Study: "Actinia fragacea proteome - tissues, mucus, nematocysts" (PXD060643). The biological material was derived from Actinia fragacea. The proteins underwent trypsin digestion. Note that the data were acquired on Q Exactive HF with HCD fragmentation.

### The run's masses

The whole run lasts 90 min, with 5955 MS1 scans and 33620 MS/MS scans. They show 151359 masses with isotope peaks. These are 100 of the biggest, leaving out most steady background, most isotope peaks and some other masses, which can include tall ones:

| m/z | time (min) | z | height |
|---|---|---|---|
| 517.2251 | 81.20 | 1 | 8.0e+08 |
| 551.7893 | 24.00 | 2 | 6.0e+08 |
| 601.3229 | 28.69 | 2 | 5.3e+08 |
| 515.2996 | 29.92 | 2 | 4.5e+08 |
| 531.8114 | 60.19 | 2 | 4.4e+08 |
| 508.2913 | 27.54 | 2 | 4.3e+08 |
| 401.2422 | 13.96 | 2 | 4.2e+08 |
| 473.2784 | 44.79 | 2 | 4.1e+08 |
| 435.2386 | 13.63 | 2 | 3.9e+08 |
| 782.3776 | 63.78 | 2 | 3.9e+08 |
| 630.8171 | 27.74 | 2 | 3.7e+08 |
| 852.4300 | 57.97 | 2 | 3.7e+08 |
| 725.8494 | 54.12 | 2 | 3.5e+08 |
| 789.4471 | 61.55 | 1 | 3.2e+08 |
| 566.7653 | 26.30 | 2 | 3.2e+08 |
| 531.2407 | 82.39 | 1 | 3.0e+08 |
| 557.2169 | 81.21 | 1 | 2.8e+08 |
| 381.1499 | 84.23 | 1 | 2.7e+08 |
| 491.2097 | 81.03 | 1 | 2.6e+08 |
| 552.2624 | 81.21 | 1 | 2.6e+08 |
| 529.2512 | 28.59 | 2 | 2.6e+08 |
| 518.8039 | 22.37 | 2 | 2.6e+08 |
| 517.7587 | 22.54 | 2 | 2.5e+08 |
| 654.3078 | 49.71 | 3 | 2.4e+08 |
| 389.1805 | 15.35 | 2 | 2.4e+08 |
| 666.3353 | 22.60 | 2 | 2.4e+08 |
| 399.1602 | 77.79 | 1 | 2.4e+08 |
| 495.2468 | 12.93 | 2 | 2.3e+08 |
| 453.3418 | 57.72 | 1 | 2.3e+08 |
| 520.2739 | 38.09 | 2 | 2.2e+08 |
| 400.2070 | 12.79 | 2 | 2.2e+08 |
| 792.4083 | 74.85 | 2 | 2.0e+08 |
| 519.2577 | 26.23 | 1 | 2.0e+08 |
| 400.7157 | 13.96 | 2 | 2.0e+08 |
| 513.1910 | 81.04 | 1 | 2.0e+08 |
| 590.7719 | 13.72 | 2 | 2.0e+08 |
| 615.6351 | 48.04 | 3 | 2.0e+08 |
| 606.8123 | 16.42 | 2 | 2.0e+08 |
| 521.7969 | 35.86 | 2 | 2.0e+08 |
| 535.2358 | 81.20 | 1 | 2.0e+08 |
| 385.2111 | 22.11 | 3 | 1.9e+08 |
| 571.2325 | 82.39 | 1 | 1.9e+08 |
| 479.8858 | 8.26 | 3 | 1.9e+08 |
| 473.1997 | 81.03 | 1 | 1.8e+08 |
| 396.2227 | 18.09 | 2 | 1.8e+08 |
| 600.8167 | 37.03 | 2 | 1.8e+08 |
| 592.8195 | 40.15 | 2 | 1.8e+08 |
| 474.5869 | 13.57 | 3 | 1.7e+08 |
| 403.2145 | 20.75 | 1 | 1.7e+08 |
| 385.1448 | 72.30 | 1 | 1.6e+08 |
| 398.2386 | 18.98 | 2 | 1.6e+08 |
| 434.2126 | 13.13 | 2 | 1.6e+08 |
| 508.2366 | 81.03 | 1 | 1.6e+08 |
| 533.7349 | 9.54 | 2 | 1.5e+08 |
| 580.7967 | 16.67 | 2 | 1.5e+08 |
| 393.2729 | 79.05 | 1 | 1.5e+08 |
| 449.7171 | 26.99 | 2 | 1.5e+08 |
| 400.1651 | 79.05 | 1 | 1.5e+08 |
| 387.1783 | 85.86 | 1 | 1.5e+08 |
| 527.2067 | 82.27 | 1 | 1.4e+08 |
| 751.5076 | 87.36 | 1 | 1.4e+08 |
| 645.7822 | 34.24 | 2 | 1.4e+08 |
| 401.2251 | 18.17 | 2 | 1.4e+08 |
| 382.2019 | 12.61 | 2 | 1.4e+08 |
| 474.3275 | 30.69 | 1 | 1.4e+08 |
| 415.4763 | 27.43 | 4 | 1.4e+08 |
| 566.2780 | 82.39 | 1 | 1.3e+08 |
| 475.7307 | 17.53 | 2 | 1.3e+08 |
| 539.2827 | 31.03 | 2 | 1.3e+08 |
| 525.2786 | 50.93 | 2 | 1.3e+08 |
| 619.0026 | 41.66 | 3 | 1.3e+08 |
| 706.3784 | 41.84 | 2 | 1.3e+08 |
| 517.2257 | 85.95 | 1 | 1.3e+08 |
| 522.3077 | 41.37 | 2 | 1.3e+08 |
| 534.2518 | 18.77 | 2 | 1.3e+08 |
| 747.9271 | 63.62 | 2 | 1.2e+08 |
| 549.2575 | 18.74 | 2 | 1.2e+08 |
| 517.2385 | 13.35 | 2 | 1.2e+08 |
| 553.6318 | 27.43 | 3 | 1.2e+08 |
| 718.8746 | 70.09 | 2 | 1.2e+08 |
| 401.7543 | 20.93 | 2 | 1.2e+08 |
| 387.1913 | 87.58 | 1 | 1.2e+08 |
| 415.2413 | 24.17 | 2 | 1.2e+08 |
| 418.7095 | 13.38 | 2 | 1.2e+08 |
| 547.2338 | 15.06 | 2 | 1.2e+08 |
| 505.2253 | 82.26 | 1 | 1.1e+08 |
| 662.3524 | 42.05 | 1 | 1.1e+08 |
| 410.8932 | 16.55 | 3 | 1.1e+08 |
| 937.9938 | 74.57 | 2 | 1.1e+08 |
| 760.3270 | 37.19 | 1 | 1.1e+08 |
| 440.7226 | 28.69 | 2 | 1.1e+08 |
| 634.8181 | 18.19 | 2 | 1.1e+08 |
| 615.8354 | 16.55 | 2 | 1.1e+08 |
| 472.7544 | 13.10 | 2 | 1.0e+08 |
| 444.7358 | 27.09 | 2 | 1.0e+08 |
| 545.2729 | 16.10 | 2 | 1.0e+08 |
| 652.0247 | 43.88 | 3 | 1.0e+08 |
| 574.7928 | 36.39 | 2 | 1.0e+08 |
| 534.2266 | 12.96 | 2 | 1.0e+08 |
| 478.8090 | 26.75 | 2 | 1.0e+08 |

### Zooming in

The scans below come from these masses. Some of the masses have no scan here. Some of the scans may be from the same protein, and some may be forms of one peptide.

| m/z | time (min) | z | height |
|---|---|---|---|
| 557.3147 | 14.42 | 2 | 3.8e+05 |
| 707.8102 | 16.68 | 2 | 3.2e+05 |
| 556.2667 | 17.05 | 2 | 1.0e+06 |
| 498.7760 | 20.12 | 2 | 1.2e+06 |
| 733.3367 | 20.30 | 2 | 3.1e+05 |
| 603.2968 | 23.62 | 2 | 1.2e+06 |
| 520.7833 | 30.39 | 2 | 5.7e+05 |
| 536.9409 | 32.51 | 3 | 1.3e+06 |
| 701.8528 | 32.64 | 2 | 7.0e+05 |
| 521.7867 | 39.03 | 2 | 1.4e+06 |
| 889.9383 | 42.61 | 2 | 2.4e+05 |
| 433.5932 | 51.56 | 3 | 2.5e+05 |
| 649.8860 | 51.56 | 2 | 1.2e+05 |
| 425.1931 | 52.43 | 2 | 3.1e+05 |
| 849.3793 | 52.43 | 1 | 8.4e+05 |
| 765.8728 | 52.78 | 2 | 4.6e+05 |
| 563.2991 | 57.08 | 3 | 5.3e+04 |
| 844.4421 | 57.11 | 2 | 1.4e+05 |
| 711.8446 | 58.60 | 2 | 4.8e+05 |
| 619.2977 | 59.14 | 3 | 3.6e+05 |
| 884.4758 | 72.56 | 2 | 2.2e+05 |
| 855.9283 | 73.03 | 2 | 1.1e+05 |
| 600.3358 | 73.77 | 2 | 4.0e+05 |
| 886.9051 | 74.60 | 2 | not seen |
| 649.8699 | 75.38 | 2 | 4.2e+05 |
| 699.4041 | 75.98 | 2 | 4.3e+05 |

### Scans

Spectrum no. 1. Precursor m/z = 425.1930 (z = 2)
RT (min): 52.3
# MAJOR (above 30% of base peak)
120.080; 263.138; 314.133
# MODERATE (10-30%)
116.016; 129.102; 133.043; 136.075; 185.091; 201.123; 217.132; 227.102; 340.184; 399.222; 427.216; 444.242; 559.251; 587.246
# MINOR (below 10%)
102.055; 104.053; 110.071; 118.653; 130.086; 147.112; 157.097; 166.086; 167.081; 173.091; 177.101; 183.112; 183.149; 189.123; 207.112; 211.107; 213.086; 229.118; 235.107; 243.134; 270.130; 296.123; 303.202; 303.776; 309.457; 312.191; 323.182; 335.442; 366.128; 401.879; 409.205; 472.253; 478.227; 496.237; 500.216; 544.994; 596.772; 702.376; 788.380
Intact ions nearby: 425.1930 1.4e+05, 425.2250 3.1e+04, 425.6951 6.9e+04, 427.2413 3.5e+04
Candidates, best first: {"SPELC[Carbamidomethyl]PF": "95%"}
Source protein: heme oxygenase (biliverdin-producing) (LOC116298139, A0A6P8I4I4, Actinia tenebrosa)
Peak annotations: 102.055 -> E immonium; 120.080 -> F immonium; 133.043 -> C(cam) immonium; 157.097 -> a_2; 166.086 -> y_1; 167.081 -> b_2-H2O; 185.091 -> b_2; 227.102 -> internal-PE; 243.134 -> internal-EL; 263.138 -> y_2; 296.123 -> b_3-H2O; 314.133 -> b_3; 340.184 -> internal-PEL; 399.222 -> a_4; 409.205 -> b_4-H2O; 427.216 -> b_4; 500.216 -> internal-PELC[Carbamidomethyl]; 559.251 -> a_5; 587.246 -> b_5

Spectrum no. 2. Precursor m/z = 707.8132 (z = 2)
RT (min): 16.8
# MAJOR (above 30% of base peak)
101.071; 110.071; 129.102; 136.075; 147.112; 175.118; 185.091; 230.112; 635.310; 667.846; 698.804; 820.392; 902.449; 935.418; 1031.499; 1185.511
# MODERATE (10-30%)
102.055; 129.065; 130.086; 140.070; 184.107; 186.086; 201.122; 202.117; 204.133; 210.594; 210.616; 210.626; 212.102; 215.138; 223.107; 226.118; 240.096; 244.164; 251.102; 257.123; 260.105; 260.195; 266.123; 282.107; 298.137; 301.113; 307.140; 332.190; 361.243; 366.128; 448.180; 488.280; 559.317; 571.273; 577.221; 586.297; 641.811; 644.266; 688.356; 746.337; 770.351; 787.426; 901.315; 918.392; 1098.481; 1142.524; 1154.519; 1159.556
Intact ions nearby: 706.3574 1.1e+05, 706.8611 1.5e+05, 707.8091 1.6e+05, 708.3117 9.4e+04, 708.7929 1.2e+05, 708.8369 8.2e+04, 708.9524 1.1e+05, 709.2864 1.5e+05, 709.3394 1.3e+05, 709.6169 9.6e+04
Candidates, best first: {"QTSYDGQNC[Carbamidomethyl]TLK": "99%"}
Source protein: Titin-like isoform X3 (LOC116288075, A0A6P8HDK5, Actinia tenebrosa)
Peak annotations: 101.071 -> a_1; 129.102 -> y_1-H2O; 130.086 -> y_1-NH3; 136.075 -> Y immonium; 147.112 -> y_1; 186.086 -> internal-GQ; 202.117 -> a_2; 212.102 -> b_2-H2O; 215.138 -> internal-TL; 223.107 -> internal-SY-CO; 230.112 -> b_2; 251.102 -> internal-SY; 260.195 -> y_2; 301.113 -> internal-DGQ; 361.243 -> y_3; 366.128 -> internal-SYD; 577.221 -> b_5-H2O; 635.310 -> y_5; 698.804 -> precursor-H2O++; 820.392 -> y_7; 918.392 -> y_8-NH3; 935.418 -> y_8; 1098.481 -> y_9; 1185.511 -> y_10

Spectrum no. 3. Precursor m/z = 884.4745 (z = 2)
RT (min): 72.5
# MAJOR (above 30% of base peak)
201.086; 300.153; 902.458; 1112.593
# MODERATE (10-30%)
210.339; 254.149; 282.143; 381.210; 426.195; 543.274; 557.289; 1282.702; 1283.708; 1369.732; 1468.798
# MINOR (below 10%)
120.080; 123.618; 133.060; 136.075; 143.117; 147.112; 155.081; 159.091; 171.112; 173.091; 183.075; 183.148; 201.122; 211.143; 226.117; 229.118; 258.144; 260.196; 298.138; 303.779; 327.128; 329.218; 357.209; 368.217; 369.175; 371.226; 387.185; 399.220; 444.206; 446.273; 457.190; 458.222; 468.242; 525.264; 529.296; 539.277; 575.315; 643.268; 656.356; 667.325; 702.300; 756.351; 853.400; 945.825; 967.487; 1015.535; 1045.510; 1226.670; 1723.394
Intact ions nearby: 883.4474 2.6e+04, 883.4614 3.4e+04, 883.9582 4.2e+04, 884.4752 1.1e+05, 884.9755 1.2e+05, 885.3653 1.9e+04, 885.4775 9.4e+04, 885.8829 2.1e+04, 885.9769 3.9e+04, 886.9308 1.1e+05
Candidates, best first: {"EAVVSGLPLPETEWLK": "99%"}
Source protein: Titin-like isoform X3 (LOC116288075, A0A6P8HDK5, Actinia tenebrosa)
Peak annotations: 143.117 -> internal-AV-CO; 147.112 -> y_1; 159.091 -> W immonium; 171.112 -> internal-AV; 173.091 -> a_2; 183.075 -> b_2-H2O; 183.148 -> internal-LP-CO; 201.086 -> b_2; 211.143 -> internal-LP; 258.144 -> internal-SGL; 260.196 -> y_2; 282.143 -> b_3-H2O; 300.153 -> b_3; 357.209 -> internal-AVVS; 371.226 -> a_4; 381.210 -> b_4-H2O; 399.220 -> b_4; 446.273 -> y_3; 457.190 -> internal-PETE; 468.242 -> b_5-H2O; 525.264 -> b_6-H2O; 543.274 -> b_6; 575.315 -> y_4; 643.268 -> internal-PETEW; 656.356 -> b_7; 667.325 -> internal-PLPETE; 756.351 -> internal-PETEWL; 902.458 -> y_7; 1015.535 -> y_8; 1112.593 -> y_9; 1282.702 -> y_11; 1283.708 -> y_11 isotope; 1369.732 -> y_12; 1468.798 -> y_13

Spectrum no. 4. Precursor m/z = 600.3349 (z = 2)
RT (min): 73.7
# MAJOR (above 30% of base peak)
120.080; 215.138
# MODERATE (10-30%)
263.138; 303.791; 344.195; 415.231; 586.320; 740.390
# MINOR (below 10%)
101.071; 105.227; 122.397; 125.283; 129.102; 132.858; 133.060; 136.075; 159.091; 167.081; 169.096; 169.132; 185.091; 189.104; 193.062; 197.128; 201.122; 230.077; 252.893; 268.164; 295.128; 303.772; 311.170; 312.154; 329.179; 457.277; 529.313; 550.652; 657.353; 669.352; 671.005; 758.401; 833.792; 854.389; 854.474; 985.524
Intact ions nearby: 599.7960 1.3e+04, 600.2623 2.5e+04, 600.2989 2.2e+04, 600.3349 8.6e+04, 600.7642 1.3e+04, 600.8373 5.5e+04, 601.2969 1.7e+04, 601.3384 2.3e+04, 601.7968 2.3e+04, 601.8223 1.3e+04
Candidates, best first: {"APVFLETINPV": "99%"}
Source protein: Titin-like isoform X3 (LOC116288075, A0A6P8HDK5, Actinia tenebrosa)
Peak annotations: 120.080 -> F immonium; 169.096 -> b_2; 197.128 -> y_2-H2O; 215.138 -> y_2; 268.164 -> b_3; 311.170 -> y_3-H2O; 312.154 -> y_3-NH3; 329.179 -> y_3; 344.195 -> internal-PVF; 415.231 -> b_4; 457.277 -> internal-PVFL; 586.320 -> internal-PVFLE; 657.353 -> b_6; 740.390 -> b_7-H2O; 758.401 -> b_7; 985.524 -> b_9

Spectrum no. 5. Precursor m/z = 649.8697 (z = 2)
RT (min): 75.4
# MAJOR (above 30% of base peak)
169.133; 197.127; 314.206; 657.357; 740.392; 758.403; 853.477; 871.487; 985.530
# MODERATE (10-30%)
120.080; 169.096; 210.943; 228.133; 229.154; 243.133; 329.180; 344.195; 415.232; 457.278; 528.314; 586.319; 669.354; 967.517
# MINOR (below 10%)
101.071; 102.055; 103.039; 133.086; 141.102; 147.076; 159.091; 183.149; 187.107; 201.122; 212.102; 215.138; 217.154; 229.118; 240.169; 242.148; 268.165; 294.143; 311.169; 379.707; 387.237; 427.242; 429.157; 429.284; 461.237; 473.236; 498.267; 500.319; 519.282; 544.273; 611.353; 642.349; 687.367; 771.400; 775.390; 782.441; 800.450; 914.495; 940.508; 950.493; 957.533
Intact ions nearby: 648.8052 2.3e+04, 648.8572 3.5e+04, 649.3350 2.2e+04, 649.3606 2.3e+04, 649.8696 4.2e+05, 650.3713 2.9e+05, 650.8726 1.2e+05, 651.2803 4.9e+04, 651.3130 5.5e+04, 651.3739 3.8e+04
Compared with scan 4, this peptide measures about 99.07 Da heavier. Recurring here: scan 4's b_2, b_3, b_4, b_6, b_7 and b_9. Moved by the same mass: scan 4's y_2 to 314.206 (y_3 here).
Candidates, best first: {"APVFLETINPVV": "98%"}
Source protein: Titin-like isoform X3 (LOC116288075, A0A6P8HDK5, Actinia tenebrosa)
Peak annotations: 102.055 -> E immonium; 120.080 -> F immonium; 141.102 -> a_2; 169.096 -> b_2; 169.133 -> internal-PV-CO; 197.127 -> internal-PV; 212.102 -> internal-NP; 215.138 -> internal-TI; 217.154 -> y_2; 228.133 -> internal-IN; 240.169 -> a_3; 243.133 -> internal-LE; 268.165 -> b_3; 311.169 -> internal-NPV; 314.206 -> y_3; 329.180 -> internal-TIN; 344.195 -> internal-PVF; 387.237 -> a_4; 415.232 -> b_4; 457.278 -> internal-PVFL; 500.319 -> a_5; 528.314 -> b_5; 586.319 -> internal-PVFLE; 657.357 -> b_6; 687.367 -> internal-PVFLET; 740.392 -> b_7-H2O; 758.403 -> b_7; 853.477 -> b_8-H2O; 871.487 -> b_8; 957.533 -> a_9; 967.517 -> b_9-H2O; 985.530 -> b_9

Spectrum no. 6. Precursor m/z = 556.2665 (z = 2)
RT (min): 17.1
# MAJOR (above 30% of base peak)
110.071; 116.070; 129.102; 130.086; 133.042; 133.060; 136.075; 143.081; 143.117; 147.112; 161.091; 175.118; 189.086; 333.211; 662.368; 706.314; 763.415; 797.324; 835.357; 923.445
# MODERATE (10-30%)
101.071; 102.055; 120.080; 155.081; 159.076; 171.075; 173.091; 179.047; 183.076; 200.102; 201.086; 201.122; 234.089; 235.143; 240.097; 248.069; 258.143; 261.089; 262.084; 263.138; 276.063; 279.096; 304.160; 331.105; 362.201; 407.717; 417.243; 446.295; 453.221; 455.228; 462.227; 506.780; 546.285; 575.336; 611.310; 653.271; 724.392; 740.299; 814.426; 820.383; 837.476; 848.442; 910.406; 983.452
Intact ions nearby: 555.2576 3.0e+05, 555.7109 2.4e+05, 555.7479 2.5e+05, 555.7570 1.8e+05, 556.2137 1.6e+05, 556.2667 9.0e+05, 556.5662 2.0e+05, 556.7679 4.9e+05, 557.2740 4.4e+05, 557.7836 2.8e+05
Candidates, best first: {"STC[Carbamidomethyl]TSELSVK": "99%"}
Source protein: Titin-like isoform X3 (LOC116288075, A0A6P8HDK5, Actinia tenebrosa)
Peak annotations: 102.055 -> E immonium; 129.102 -> y_1-H2O; 130.086 -> y_1-NH3; 133.042 -> C(cam) immonium; 147.112 -> y_1; 161.091 -> a_2; 171.075 -> b_2-H2O; 189.086 -> b_2; 331.105 -> b_3-H2O; 333.211 -> y_3; 446.295 -> y_4; 453.221 -> y_8-H2O++; 462.227 -> y_8++; 575.336 -> y_5; 662.368 -> y_6; 763.415 -> y_7; 923.445 -> y_8

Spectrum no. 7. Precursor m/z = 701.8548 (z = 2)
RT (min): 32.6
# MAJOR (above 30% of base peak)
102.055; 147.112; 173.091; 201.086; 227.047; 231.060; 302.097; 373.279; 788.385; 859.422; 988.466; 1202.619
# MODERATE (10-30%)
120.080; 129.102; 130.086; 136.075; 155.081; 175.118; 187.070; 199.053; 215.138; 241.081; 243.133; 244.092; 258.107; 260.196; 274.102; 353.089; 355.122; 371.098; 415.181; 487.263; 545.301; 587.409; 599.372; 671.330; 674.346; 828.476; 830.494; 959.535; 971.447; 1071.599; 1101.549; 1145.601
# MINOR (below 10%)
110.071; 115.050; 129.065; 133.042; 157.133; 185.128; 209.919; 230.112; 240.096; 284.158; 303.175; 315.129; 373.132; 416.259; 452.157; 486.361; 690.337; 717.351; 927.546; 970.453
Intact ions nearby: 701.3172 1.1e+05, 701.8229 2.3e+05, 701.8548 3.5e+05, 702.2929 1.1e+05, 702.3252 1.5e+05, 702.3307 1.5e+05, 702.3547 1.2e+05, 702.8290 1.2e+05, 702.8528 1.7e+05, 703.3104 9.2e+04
Candidates, best first: {"AEGGEEENTILIK": "99%"}
Source protein: Radial spoke head protein 9 homolog (LOC116301125, A0A6P8IGX5, Actinia tenebrosa)
Peak annotations: 102.055 -> E immonium; 129.102 -> y_1-H2O; 130.086 -> y_1-NH3; 147.112 -> y_1; 173.091 -> a_2; 201.086 -> b_2; 230.112 -> a_3; 240.096 -> b_3-H2O; 244.092 -> internal-EGG; 258.107 -> b_3; 260.196 -> y_2; 315.129 -> b_4; 355.122 -> internal-EEN-H2O; 373.132 -> internal-EEN; 373.279 -> y_3; 486.361 -> y_4; 587.409 -> y_5; 830.494 -> y_7; 959.535 -> y_8; 1145.601 -> y_10; 1202.619 -> y_11

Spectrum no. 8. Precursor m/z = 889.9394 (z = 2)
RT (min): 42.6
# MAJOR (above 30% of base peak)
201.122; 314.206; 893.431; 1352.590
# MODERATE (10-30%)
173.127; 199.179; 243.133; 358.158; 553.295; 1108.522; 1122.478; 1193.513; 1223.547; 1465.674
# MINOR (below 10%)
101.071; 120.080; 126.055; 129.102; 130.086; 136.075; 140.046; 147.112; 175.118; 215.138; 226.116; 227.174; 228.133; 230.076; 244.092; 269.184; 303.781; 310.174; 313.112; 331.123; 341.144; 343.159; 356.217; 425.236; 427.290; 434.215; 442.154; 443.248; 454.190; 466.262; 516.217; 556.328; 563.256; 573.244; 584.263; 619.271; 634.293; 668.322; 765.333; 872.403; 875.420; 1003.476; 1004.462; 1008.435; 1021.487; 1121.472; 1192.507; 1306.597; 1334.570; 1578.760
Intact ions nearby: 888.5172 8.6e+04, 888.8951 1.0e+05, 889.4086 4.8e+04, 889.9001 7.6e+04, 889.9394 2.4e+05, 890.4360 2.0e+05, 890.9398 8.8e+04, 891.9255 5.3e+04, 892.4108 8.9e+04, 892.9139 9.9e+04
Candidates, best first: {"SLIIEDSQPQDSGVYK": "99%"}
Source protein: Titin-like isoform X3 (LOC116288075, A0A6P8HDK5, Actinia tenebrosa)
Peak annotations: 101.071 -> Q immonium; 129.102 -> y_1-H2O; 130.086 -> y_1-NH3; 136.075 -> Y immonium; 147.112 -> y_1; 173.127 -> a_2; 199.179 -> internal-LI-CO; 201.122 -> b_2; 215.138 -> internal-IE-CO; 226.116 -> internal-QP; 227.174 -> internal-LI; 243.133 -> internal-IE; 244.092 -> internal-QD; 310.174 -> y_2; 313.112 -> internal-DSQ-H2O; 314.206 -> b_3; 331.123 -> internal-DSQ; 341.144 -> internal-PQD; 356.217 -> internal-IIE; 358.158 -> internal-IED; 427.290 -> b_4; 466.262 -> y_4; 553.295 -> y_5; 556.328 -> b_5; 584.263 -> internal-PQDSGV; 668.322 -> y_6; 875.420 -> y_8-H2O; 893.431 -> y_8; 1003.476 -> y_9-H2O; 1004.462 -> y_9-NH3; 1021.487 -> y_9; 1108.522 -> y_10; 1223.547 -> y_11; 1334.570 -> y_12-H2O; 1352.590 -> y_12; 1465.674 -> y_13; 1578.760 -> y_14

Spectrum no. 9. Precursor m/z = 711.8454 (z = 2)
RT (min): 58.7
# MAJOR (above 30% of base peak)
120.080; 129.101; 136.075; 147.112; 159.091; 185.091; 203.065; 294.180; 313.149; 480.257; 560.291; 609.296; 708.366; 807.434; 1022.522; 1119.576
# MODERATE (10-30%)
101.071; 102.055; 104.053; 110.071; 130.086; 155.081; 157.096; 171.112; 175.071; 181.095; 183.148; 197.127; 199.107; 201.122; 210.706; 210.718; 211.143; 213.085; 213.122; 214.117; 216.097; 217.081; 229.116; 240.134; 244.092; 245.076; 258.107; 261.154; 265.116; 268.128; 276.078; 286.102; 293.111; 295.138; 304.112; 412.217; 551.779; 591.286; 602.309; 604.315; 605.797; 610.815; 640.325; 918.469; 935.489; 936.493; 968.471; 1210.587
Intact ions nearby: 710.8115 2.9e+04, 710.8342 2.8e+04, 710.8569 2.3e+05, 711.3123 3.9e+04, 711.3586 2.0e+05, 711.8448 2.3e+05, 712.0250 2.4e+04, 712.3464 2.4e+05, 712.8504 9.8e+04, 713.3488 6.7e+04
Candidates, best first: {"SDTPSQVVEWFK": "99%"}
Source protein: Titin-like isoform X3 (LOC116288075, A0A6P8HDK5, Actinia tenebrosa)
Peak annotations: 101.071 -> Q immonium; 102.055 -> E immonium; 120.080 -> F immonium; 129.101 -> y_1-H2O; 130.086 -> y_1-NH3; 147.112 -> y_1; 157.096 -> internal-PS-CO; 159.091 -> W immonium; 171.112 -> internal-TP-CO; 175.071 -> a_2; 181.095 -> internal-TP-H2O; 185.091 -> internal-PS; 199.107 -> internal-TP; 201.122 -> internal-VE-CO; 203.065 -> b_2; 216.097 -> internal-SQ; 217.081 -> internal-DT; 229.116 -> internal-VE; 286.102 -> b_3-H2O; 294.180 -> y_2; 295.138 -> internal-PSQ-H2O; 304.112 -> b_3; 313.149 -> internal-PSQ; 412.217 -> internal-PSQV; 480.257 -> y_3; 551.779 -> y_9-NH3++; 560.291 -> y_9++; 591.286 -> y_4-H2O; 609.296 -> y_4; 610.815 -> y_10++; 640.325 -> internal-PSQVVE; 708.366 -> y_5; 807.434 -> y_6; 918.469 -> y_7-NH3; 935.489 -> y_7; 1022.522 -> y_8; 1119.576 -> y_9

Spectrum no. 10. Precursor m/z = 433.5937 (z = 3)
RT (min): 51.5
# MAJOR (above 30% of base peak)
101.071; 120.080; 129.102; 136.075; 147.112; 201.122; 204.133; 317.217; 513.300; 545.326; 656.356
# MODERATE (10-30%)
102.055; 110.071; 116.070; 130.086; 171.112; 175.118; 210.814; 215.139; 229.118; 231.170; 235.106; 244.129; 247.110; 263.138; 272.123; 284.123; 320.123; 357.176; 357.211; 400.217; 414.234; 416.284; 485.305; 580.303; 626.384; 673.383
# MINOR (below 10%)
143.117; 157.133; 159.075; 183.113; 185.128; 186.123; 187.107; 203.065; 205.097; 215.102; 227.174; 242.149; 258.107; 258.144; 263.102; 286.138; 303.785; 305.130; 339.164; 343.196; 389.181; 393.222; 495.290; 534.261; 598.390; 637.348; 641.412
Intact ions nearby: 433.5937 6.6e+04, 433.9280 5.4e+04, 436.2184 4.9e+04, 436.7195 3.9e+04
Candidates, best first: {"KDVGLLQEVLGK": "99%"}
Source protein: Hsp90 chaperone protein kinase-targeting subunit (LOC116294142, A0A6P8HY62, Actinia tenebrosa)
Peak annotations: 101.071 -> Q immonium; 102.055 -> E immonium; 129.102 -> y_1-H2O; 130.086 -> y_1-NH3; 147.112 -> y_1; 186.123 -> y_2-H2O; 187.107 -> y_2-NH3; 204.133 -> y_2; 244.129 -> b_2; 272.123 -> internal-DVG; 317.217 -> y_3; 339.164 -> internal-QEV-H2O; 343.196 -> b_3; 357.176 -> internal-QEV; 400.217 -> b_4; 416.284 -> y_4; 485.305 -> a_5; 495.290 -> b_5-H2O; 513.300 -> b_5; 545.326 -> y_5; 598.390 -> a_6; 626.384 -> b_6; 656.356 -> y_6-NH3; 673.383 -> y_6

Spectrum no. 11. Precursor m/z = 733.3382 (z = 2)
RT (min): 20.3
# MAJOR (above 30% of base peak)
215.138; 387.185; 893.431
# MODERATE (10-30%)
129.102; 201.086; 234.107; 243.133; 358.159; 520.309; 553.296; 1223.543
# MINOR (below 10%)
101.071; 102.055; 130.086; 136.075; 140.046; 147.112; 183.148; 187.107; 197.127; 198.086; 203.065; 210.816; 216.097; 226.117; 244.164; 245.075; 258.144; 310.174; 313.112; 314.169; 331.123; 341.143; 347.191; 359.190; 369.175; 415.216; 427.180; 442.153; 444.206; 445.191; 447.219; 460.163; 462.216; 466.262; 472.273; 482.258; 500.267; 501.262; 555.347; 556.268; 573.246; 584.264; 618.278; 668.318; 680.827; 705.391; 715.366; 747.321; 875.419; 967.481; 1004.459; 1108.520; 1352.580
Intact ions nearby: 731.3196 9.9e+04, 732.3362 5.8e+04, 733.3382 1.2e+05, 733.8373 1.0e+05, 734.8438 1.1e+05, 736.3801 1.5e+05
Relative to scan 8, the neutral mass is about 313.20 Da lighter. The peaks in common include scan 8's y_2, y_4, y_5, y_6, y_8, y_10, y_11 and y_12. Shifted by that mass: that scan's b_5 to 243.133 (b_2 here).
Candidates, best first: {"IEDSQPQDSGVYK": "99%"}
Source protein: Titin-like isoform X3 (LOC116288075, A0A6P8HDK5, Actinia tenebrosa)
Peak annotations: 101.071 -> Q immonium; 102.055 -> E immonium; 129.102 -> y_1-H2O; 130.086 -> y_1-NH3; 136.075 -> Y immonium; 147.112 -> y_1; 198.086 -> internal-SQ-H2O; 203.065 -> internal-DS; 215.138 -> a_2; 216.097 -> internal-SQ; 226.117 -> internal-QP; 243.133 -> b_2; 245.075 -> internal-ED; 310.174 -> y_2; 313.112 -> internal-DSQ-H2O; 331.123 -> internal-DSQ; 341.143 -> internal-PQD; 358.159 -> b_3; 427.180 -> b_4-H2O; 445.191 -> b_4; 447.219 -> y_8++; 460.163 -> internal-EDSQ; 466.262 -> y_4; 553.296 -> y_5; 573.246 -> b_5; 584.264 -> internal-PQDSGV; 668.318 -> y_6; 875.419 -> y_8-H2O; 893.431 -> y_8; 1004.459 -> y_9-NH3; 1108.520 -> y_10; 1223.543 -> y_11; 1352.580 -> y_12

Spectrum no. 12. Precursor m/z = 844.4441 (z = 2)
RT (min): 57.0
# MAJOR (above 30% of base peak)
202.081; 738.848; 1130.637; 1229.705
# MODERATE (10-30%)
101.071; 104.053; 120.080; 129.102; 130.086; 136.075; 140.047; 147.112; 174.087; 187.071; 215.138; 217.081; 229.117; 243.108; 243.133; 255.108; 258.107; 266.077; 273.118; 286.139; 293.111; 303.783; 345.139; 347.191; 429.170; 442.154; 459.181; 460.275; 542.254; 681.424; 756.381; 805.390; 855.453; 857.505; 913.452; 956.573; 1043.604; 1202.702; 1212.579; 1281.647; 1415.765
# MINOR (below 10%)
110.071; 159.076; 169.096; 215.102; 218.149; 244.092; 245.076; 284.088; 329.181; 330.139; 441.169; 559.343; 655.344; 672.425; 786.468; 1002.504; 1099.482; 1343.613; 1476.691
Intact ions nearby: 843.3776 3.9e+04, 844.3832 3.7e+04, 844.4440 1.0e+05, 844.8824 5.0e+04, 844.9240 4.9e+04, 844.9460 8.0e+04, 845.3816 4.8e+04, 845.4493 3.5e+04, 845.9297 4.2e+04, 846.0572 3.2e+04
Candidates, best first: {"NSAGEVSSVANLVIEAK": "99%"}
Source protein: Titin-like isoform X3 (LOC116288075, A0A6P8HDK5, Actinia tenebrosa)
Peak annotations: 129.102 -> y_1-H2O; 130.086 -> y_1-NH3; 147.112 -> y_1; 159.076 -> internal-SA; 174.087 -> a_2; 187.071 -> internal-GE; 202.081 -> b_2; 215.138 -> internal-IE-CO; 218.149 -> y_2; 229.117 -> internal-EV; 243.133 -> internal-IE; 255.108 -> b_3-H2O; 258.107 -> internal-AGE; 273.118 -> b_3; 286.139 -> internal-GEV; 329.181 -> y_3-H2O; 330.139 -> b_4; 345.139 -> internal-SAGE; 347.191 -> y_3; 441.169 -> b_5-H2O; 442.154 -> b_5-NH3; 459.181 -> b_5; 460.275 -> y_4; 559.343 -> y_5; 672.425 -> y_6; 786.468 -> y_7; 857.505 -> y_8; 956.573 -> y_9; 1043.604 -> y_10; 1130.637 -> y_11; 1229.705 -> y_12; 1415.765 -> y_14

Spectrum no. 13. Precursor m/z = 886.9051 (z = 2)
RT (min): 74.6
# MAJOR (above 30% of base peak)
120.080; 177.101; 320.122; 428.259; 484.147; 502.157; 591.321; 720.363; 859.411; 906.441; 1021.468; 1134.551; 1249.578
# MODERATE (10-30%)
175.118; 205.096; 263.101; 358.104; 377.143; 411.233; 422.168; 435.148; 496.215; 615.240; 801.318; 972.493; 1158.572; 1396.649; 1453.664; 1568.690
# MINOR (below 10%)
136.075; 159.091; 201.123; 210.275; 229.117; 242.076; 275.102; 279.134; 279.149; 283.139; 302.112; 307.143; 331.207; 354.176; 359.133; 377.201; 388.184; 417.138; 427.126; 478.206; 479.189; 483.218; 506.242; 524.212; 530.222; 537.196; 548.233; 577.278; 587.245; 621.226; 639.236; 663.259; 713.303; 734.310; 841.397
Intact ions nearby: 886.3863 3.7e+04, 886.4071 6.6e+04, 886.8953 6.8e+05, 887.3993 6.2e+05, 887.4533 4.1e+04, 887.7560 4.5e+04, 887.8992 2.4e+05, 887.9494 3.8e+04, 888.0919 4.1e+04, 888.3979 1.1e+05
Candidates, best first: {"C[Pyro-carbamidomethyl]VDSGLWIPNAAETEK": "70%"}
Source protein: Hsp90 chaperone protein kinase-targeting subunit (LOC116294142, A0A6P8HY62, Actinia tenebrosa), if the peptide is right
Peak annotations: 159.091 -> W immonium; 283.139 -> internal-PNA; 354.176 -> internal-PNAA; 358.104 -> b_3; 377.201 -> y_3; 427.126 -> b_4-H2O; 483.218 -> internal-PNAAE; 484.147 -> b_5-H2O; 502.157 -> b_5; 506.242 -> y_4; 577.278 -> y_5; 587.245 -> a_6; 615.240 -> b_6; 801.318 -> b_7; 841.397 -> y_8-H2O; 859.411 -> y_8; 972.493 -> y_9; 1158.572 -> y_10

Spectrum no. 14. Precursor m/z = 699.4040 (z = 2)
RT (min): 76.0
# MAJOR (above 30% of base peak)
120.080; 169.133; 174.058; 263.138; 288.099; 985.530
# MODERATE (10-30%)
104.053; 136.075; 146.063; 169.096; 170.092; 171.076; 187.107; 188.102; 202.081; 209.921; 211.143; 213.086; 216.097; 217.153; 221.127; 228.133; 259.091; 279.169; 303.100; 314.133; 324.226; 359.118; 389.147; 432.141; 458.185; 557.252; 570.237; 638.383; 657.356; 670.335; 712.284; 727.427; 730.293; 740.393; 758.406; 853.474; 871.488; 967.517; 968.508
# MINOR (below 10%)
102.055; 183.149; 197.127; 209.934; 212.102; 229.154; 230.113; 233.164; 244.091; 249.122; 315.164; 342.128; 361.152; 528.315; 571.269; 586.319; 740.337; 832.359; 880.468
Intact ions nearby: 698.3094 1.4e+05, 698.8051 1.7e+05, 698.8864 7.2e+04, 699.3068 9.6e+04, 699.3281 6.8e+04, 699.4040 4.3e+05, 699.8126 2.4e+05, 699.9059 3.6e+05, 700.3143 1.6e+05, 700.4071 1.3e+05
Relative to scan 5, this peptide measures about 99.07 Da heavier. Shared peaks include that scan's b_2, b_5, b_6, b_7, b_8, b_9 and y_2.
Candidates, best first: {"APVFLETINPVVV": "99%"}
Source protein: Titin-like isoform X3 (LOC116288075, A0A6P8HDK5, Actinia tenebrosa)
Peak annotations: 102.055 -> E immonium; 120.080 -> F immonium; 169.096 -> b_2; 217.153 -> y_2; 528.315 -> b_5; 586.319 -> internal-PVFLE; 657.356 -> b_6; 740.393 -> b_7-H2O; 758.406 -> b_7; 853.474 -> b_8-H2O; 871.488 -> b_8; 967.517 -> b_9-H2O; 968.508 -> b_9-NH3; 985.530 -> b_9

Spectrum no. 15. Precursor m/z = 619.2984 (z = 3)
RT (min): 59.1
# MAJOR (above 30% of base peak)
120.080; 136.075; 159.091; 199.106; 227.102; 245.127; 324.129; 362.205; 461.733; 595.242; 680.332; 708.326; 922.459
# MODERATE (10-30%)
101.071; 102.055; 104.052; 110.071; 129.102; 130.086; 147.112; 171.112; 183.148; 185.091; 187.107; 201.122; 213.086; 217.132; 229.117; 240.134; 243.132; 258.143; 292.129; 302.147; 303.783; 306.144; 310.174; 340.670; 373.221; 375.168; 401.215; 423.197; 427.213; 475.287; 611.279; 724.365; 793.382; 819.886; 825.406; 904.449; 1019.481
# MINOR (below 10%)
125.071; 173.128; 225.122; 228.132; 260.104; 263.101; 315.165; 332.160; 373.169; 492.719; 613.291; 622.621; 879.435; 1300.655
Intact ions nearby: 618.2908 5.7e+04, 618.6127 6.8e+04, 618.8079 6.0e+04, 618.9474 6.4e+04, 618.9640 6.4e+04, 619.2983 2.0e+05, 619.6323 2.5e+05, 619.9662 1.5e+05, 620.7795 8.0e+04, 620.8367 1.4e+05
Candidates, best first: {"DAHVDGIPEPTIDWYK": "99%"}
Source protein: Titin-like isoform X3 (LOC116288075, A0A6P8HDK5, Actinia tenebrosa)
Peak annotations: 102.055 -> E immonium; 110.071 -> H immonium; 129.102 -> y_1-H2O; 130.086 -> y_1-NH3; 136.075 -> Y immonium; 147.112 -> y_1; 159.091 -> W immonium; 306.144 -> y_4++; 310.174 -> y_2; 324.129 -> b_3; 423.197 -> b_4; 427.213 -> internal-PTID; 461.733 -> y_7++; 595.242 -> b_6; 611.279 -> y_4; 613.291 -> precursor-H2O+++; 680.332 -> a_7; 708.326 -> b_7; 724.365 -> y_5; 825.406 -> y_6; 904.449 -> y_7-H2O; 922.459 -> y_7; 1300.655 -> y_11-H2O

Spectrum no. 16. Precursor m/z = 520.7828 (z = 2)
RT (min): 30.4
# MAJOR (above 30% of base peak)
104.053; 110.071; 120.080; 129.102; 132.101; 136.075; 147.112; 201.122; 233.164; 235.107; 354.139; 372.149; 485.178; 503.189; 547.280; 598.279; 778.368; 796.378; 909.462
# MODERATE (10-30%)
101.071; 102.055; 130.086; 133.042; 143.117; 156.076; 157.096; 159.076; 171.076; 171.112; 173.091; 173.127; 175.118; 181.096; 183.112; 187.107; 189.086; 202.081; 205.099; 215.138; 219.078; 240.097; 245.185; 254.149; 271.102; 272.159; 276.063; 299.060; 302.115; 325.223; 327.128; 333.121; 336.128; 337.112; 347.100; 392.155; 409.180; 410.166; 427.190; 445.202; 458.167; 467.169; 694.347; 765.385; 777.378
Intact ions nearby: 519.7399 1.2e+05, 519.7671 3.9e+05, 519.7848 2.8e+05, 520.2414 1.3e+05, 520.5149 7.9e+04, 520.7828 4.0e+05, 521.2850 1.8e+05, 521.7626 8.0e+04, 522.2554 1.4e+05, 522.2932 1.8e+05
Candidates, best first: {"KPEGDAPTII": "55%"}
Source protein: Titin-like isoform X3 (LOC116288075, A0A6P8HDK5, Actinia tenebrosa), if the peptide is right
Peak annotations: 102.055 -> E immonium; 132.101 -> y_1; 245.185 -> y_2; 598.279 -> b_6; 778.368 -> b_8-H2O; 796.378 -> b_8; 909.462 -> b_9

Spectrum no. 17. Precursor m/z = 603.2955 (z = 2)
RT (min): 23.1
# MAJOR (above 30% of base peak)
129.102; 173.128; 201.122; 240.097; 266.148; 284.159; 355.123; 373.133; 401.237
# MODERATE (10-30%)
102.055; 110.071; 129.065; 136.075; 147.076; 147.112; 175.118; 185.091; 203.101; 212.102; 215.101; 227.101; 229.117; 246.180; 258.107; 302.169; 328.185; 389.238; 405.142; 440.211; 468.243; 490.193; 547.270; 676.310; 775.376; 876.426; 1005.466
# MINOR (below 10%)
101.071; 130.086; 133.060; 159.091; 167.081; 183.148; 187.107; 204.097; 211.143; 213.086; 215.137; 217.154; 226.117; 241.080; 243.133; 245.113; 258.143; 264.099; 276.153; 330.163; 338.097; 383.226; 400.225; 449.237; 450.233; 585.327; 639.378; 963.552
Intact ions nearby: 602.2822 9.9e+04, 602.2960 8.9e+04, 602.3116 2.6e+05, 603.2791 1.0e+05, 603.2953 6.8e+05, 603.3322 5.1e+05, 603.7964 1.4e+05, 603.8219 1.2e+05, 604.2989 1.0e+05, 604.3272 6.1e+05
Candidates, best first: {"SIETVEGEDVK": "98%"}
Source protein: Titin-like isoform X3 (LOC116288075, A0A6P8HDK5, Actinia tenebrosa)
Peak annotations: 102.055 -> E immonium; 129.102 -> y_1-H2O; 130.086 -> y_1-NH3; 147.112 -> y_1; 173.128 -> a_2; 201.122 -> b_2; 246.180 -> y_2; 302.169 -> a_3; 330.163 -> b_3; 547.270 -> y_5; 676.310 -> y_6; 775.376 -> y_7; 876.426 -> y_8; 1005.466 -> y_9

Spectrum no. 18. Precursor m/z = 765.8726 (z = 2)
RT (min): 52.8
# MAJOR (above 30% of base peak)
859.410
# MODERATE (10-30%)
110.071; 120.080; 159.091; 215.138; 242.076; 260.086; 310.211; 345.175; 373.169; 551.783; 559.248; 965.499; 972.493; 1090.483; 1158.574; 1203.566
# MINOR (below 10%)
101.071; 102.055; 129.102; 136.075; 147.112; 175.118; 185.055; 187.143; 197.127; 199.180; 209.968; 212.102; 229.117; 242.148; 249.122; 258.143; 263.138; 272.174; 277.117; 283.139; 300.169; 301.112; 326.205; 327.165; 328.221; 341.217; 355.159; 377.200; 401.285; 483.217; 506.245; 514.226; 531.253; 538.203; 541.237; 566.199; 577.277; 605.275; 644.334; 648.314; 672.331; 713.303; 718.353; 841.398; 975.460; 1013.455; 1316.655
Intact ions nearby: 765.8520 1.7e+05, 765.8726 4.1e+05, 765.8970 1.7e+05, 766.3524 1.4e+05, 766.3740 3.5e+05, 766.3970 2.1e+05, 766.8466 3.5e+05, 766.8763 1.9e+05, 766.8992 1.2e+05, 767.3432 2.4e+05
Candidates, best first: {"DSGLWIPNAAETEK": "99%"}
Source protein: Hsp90 chaperone protein kinase-targeting subunit (LOC116294142, A0A6P8HY62, Actinia tenebrosa)
Peak annotations: 102.055 -> E immonium; 129.102 -> y_1-H2O; 147.112 -> y_1; 159.091 -> W immonium; 185.055 -> b_2-H2O; 212.102 -> internal-PN; 242.076 -> b_3-H2O; 258.143 -> y_2-H2O; 260.086 -> b_3; 272.174 -> internal-LW-CO; 283.139 -> internal-PNA; 300.169 -> internal-LW; 345.175 -> a_4; 355.159 -> b_4-H2O; 373.169 -> b_4; 377.200 -> y_3; 483.217 -> internal-PNAAE; 506.245 -> y_4; 531.253 -> a_5; 541.237 -> b_5-H2O; 559.248 -> b_5; 577.277 -> y_5; 644.334 -> a_6; 648.314 -> y_6; 672.331 -> b_6; 841.398 -> y_8-H2O; 859.410 -> y_8; 972.493 -> y_9; 1158.574 -> y_10

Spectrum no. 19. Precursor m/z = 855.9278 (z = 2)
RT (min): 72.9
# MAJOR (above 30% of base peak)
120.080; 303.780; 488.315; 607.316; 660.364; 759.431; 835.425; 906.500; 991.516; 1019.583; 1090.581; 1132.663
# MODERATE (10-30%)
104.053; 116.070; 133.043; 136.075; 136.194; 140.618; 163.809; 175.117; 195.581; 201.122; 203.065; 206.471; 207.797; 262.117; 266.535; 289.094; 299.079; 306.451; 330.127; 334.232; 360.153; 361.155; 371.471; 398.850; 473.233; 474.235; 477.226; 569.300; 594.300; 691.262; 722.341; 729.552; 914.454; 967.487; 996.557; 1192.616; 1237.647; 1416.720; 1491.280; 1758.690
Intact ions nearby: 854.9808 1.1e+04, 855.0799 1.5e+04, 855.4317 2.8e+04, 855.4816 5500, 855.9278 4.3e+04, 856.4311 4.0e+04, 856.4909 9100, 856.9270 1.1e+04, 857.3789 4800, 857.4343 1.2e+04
Candidates, best first: {"DSSC[Carbamidomethyl]QILFVGDSLIR with an M+1 precursor": "99%"}
Source protein: Platelet-activating factor acetylhydrolase IB subunit gamma-like (LOC116299901, A0A6P8I8T8, Actinia tenebrosa)
Peak annotations: 120.080 -> F immonium; 133.043 -> C(cam) immonium; 175.117 -> y_1; 203.065 -> b_2; 488.315 -> y_4; 660.364 -> y_6; 691.262 -> b_6; 759.431 -> y_7; 906.500 -> y_8; 1019.583 -> y_9; 1132.663 -> y_10

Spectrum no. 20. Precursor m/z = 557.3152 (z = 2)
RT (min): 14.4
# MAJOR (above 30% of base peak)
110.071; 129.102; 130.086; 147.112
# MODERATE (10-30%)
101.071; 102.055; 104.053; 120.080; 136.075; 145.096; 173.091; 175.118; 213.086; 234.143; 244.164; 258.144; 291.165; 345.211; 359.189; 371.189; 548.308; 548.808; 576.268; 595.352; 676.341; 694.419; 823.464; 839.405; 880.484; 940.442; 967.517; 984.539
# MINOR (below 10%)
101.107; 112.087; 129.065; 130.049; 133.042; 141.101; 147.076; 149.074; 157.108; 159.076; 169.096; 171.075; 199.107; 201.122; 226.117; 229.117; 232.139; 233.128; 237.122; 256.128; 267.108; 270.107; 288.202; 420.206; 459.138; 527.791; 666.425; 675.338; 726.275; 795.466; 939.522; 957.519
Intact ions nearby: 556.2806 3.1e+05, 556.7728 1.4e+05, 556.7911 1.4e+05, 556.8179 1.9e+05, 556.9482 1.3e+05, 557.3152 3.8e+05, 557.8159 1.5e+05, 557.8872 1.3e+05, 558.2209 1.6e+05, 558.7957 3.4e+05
Candidates, best first: {"RPLEVVEGSK": "99%"}
Source protein: Titin-like isoform X3 (LOC116288075, A0A6P8HDK5, Actinia tenebrosa)
Peak annotations: 101.107 -> K immonium; 102.055 -> E immonium; 112.087 -> R-NH3 immonium; 129.102 -> y_1-H2O; 130.086 -> y_1-NH3; 147.112 -> y_1; 234.143 -> y_2; 291.165 -> y_3; 420.206 -> y_4; 548.308 -> precursor-H2O++; 548.808 -> precursor-H2O++ isotope; 595.352 -> b_5; 666.425 -> a_6; 694.419 -> b_6; 795.466 -> a_7; 823.464 -> b_7; 880.484 -> b_8; 939.522 -> a_9; 957.519 -> y_9; 967.517 -> b_9

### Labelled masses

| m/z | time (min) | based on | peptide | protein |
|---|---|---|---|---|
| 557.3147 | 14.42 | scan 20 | RPLEVVEGSK | Titin-like isoform X3 (A0A6P8HDK5) |
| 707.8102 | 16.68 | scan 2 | QTSYDGQNC[Carbamidomethyl]TLK | Titin-like isoform X3 (A0A6P8HDK5) |
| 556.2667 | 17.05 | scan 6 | STC[Carbamidomethyl]TSELSVK | Titin-like isoform X3 (A0A6P8HDK5) |
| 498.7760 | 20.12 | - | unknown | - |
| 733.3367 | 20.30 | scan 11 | IEDSQPQDSGVYK | Titin-like isoform X3 (A0A6P8HDK5) |
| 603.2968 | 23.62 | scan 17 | SIETVEGEDVK | Titin-like isoform X3 (A0A6P8HDK5) |
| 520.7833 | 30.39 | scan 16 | KPEGDAPTII (uncertain) | Titin-like isoform X3 (A0A6P8HDK5), if the peptide is right |
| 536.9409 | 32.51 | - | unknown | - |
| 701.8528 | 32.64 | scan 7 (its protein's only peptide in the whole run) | AEGGEEENTILIK | Radial spoke head protein 9 homolog (A0A6P8IGX5) (rests on one peptide) |
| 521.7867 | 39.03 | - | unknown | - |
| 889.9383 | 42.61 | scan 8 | SLIIEDSQPQDSGVYK | Titin-like isoform X3 (A0A6P8HDK5) |
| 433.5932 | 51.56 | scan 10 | KDVGLLQEVLGK | Hsp90 chaperone protein kinase-targeting subunit (A0A6P8HY62) |
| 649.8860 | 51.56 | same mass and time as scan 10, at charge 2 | KDVGLLQEVLGK | Hsp90 chaperone protein kinase-targeting subunit (A0A6P8HY62) |
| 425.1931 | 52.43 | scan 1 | SPELC[Carbamidomethyl]PF | heme oxygenase (biliverdin-producing) (A0A6P8I4I4) |
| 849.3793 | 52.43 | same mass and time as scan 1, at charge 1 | SPELC[Carbamidomethyl]PF | heme oxygenase (biliverdin-producing) (A0A6P8I4I4) |
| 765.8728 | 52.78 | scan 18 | DSGLWIPNAAETEK | Hsp90 chaperone protein kinase-targeting subunit (A0A6P8HY62) |
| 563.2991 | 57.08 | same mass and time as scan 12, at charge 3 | NSAGEVSSVANLVIEAK | Titin-like isoform X3 (A0A6P8HDK5) |
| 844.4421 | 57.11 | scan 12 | NSAGEVSSVANLVIEAK | Titin-like isoform X3 (A0A6P8HDK5) |
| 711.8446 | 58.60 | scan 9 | SDTPSQVVEWFK | Titin-like isoform X3 (A0A6P8HDK5) |
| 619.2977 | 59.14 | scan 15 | DAHVDGIPEPTIDWYK | Titin-like isoform X3 (A0A6P8HDK5) |
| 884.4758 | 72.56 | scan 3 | EAVVSGLPLPETEWLK | Titin-like isoform X3 (A0A6P8HDK5) |
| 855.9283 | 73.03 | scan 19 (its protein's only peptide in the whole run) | DSSC[Carbamidomethyl]QILFVGDSLIR with an M+1 precursor | Platelet-activating factor acetylhydrolase IB subunit gamma-like (A0A6P8I8T8) (rests on one peptide) |
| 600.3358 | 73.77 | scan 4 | APVFLETINPV | Titin-like isoform X3 (A0A6P8HDK5) |
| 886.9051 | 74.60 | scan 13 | C[Pyro-carbamidomethyl]VDSGLWIPNAAETEK (uncertain) | Hsp90 chaperone protein kinase-targeting subunit (A0A6P8HY62), if the peptide is right |
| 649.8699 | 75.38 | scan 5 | APVFLETINPVV | Titin-like isoform X3 (A0A6P8HDK5) |
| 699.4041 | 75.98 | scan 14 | APVFLETINPVVV | Titin-like isoform X3 (A0A6P8HDK5) |

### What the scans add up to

- Scans 2, 3, 4, 5, 6, 8, 9, 11, 12, 14, 15, 17 and 20: 13 peptides of Titin-like isoform X3 (LOC116288075, A0A6P8HDK5, Actinia tenebrosa). These scans cover residues 2781-2797, 2947-2962, 4740-4752, 4761-4776, 4984-4995, 5116-5125, 5386-5401, 6069-6080, 6975-6985 and 8461-8470 of its 15255 residues. Scan 16 may belong here too.
- Scans 10 and 18: 2 peptides of Hsp90 chaperone protein kinase-targeting subunit (LOC116294142, A0A6P8HY62, Actinia tenebrosa). These scans cover residues 311-322 and 337-350 of its 375 residues. Scan 13 may belong here too.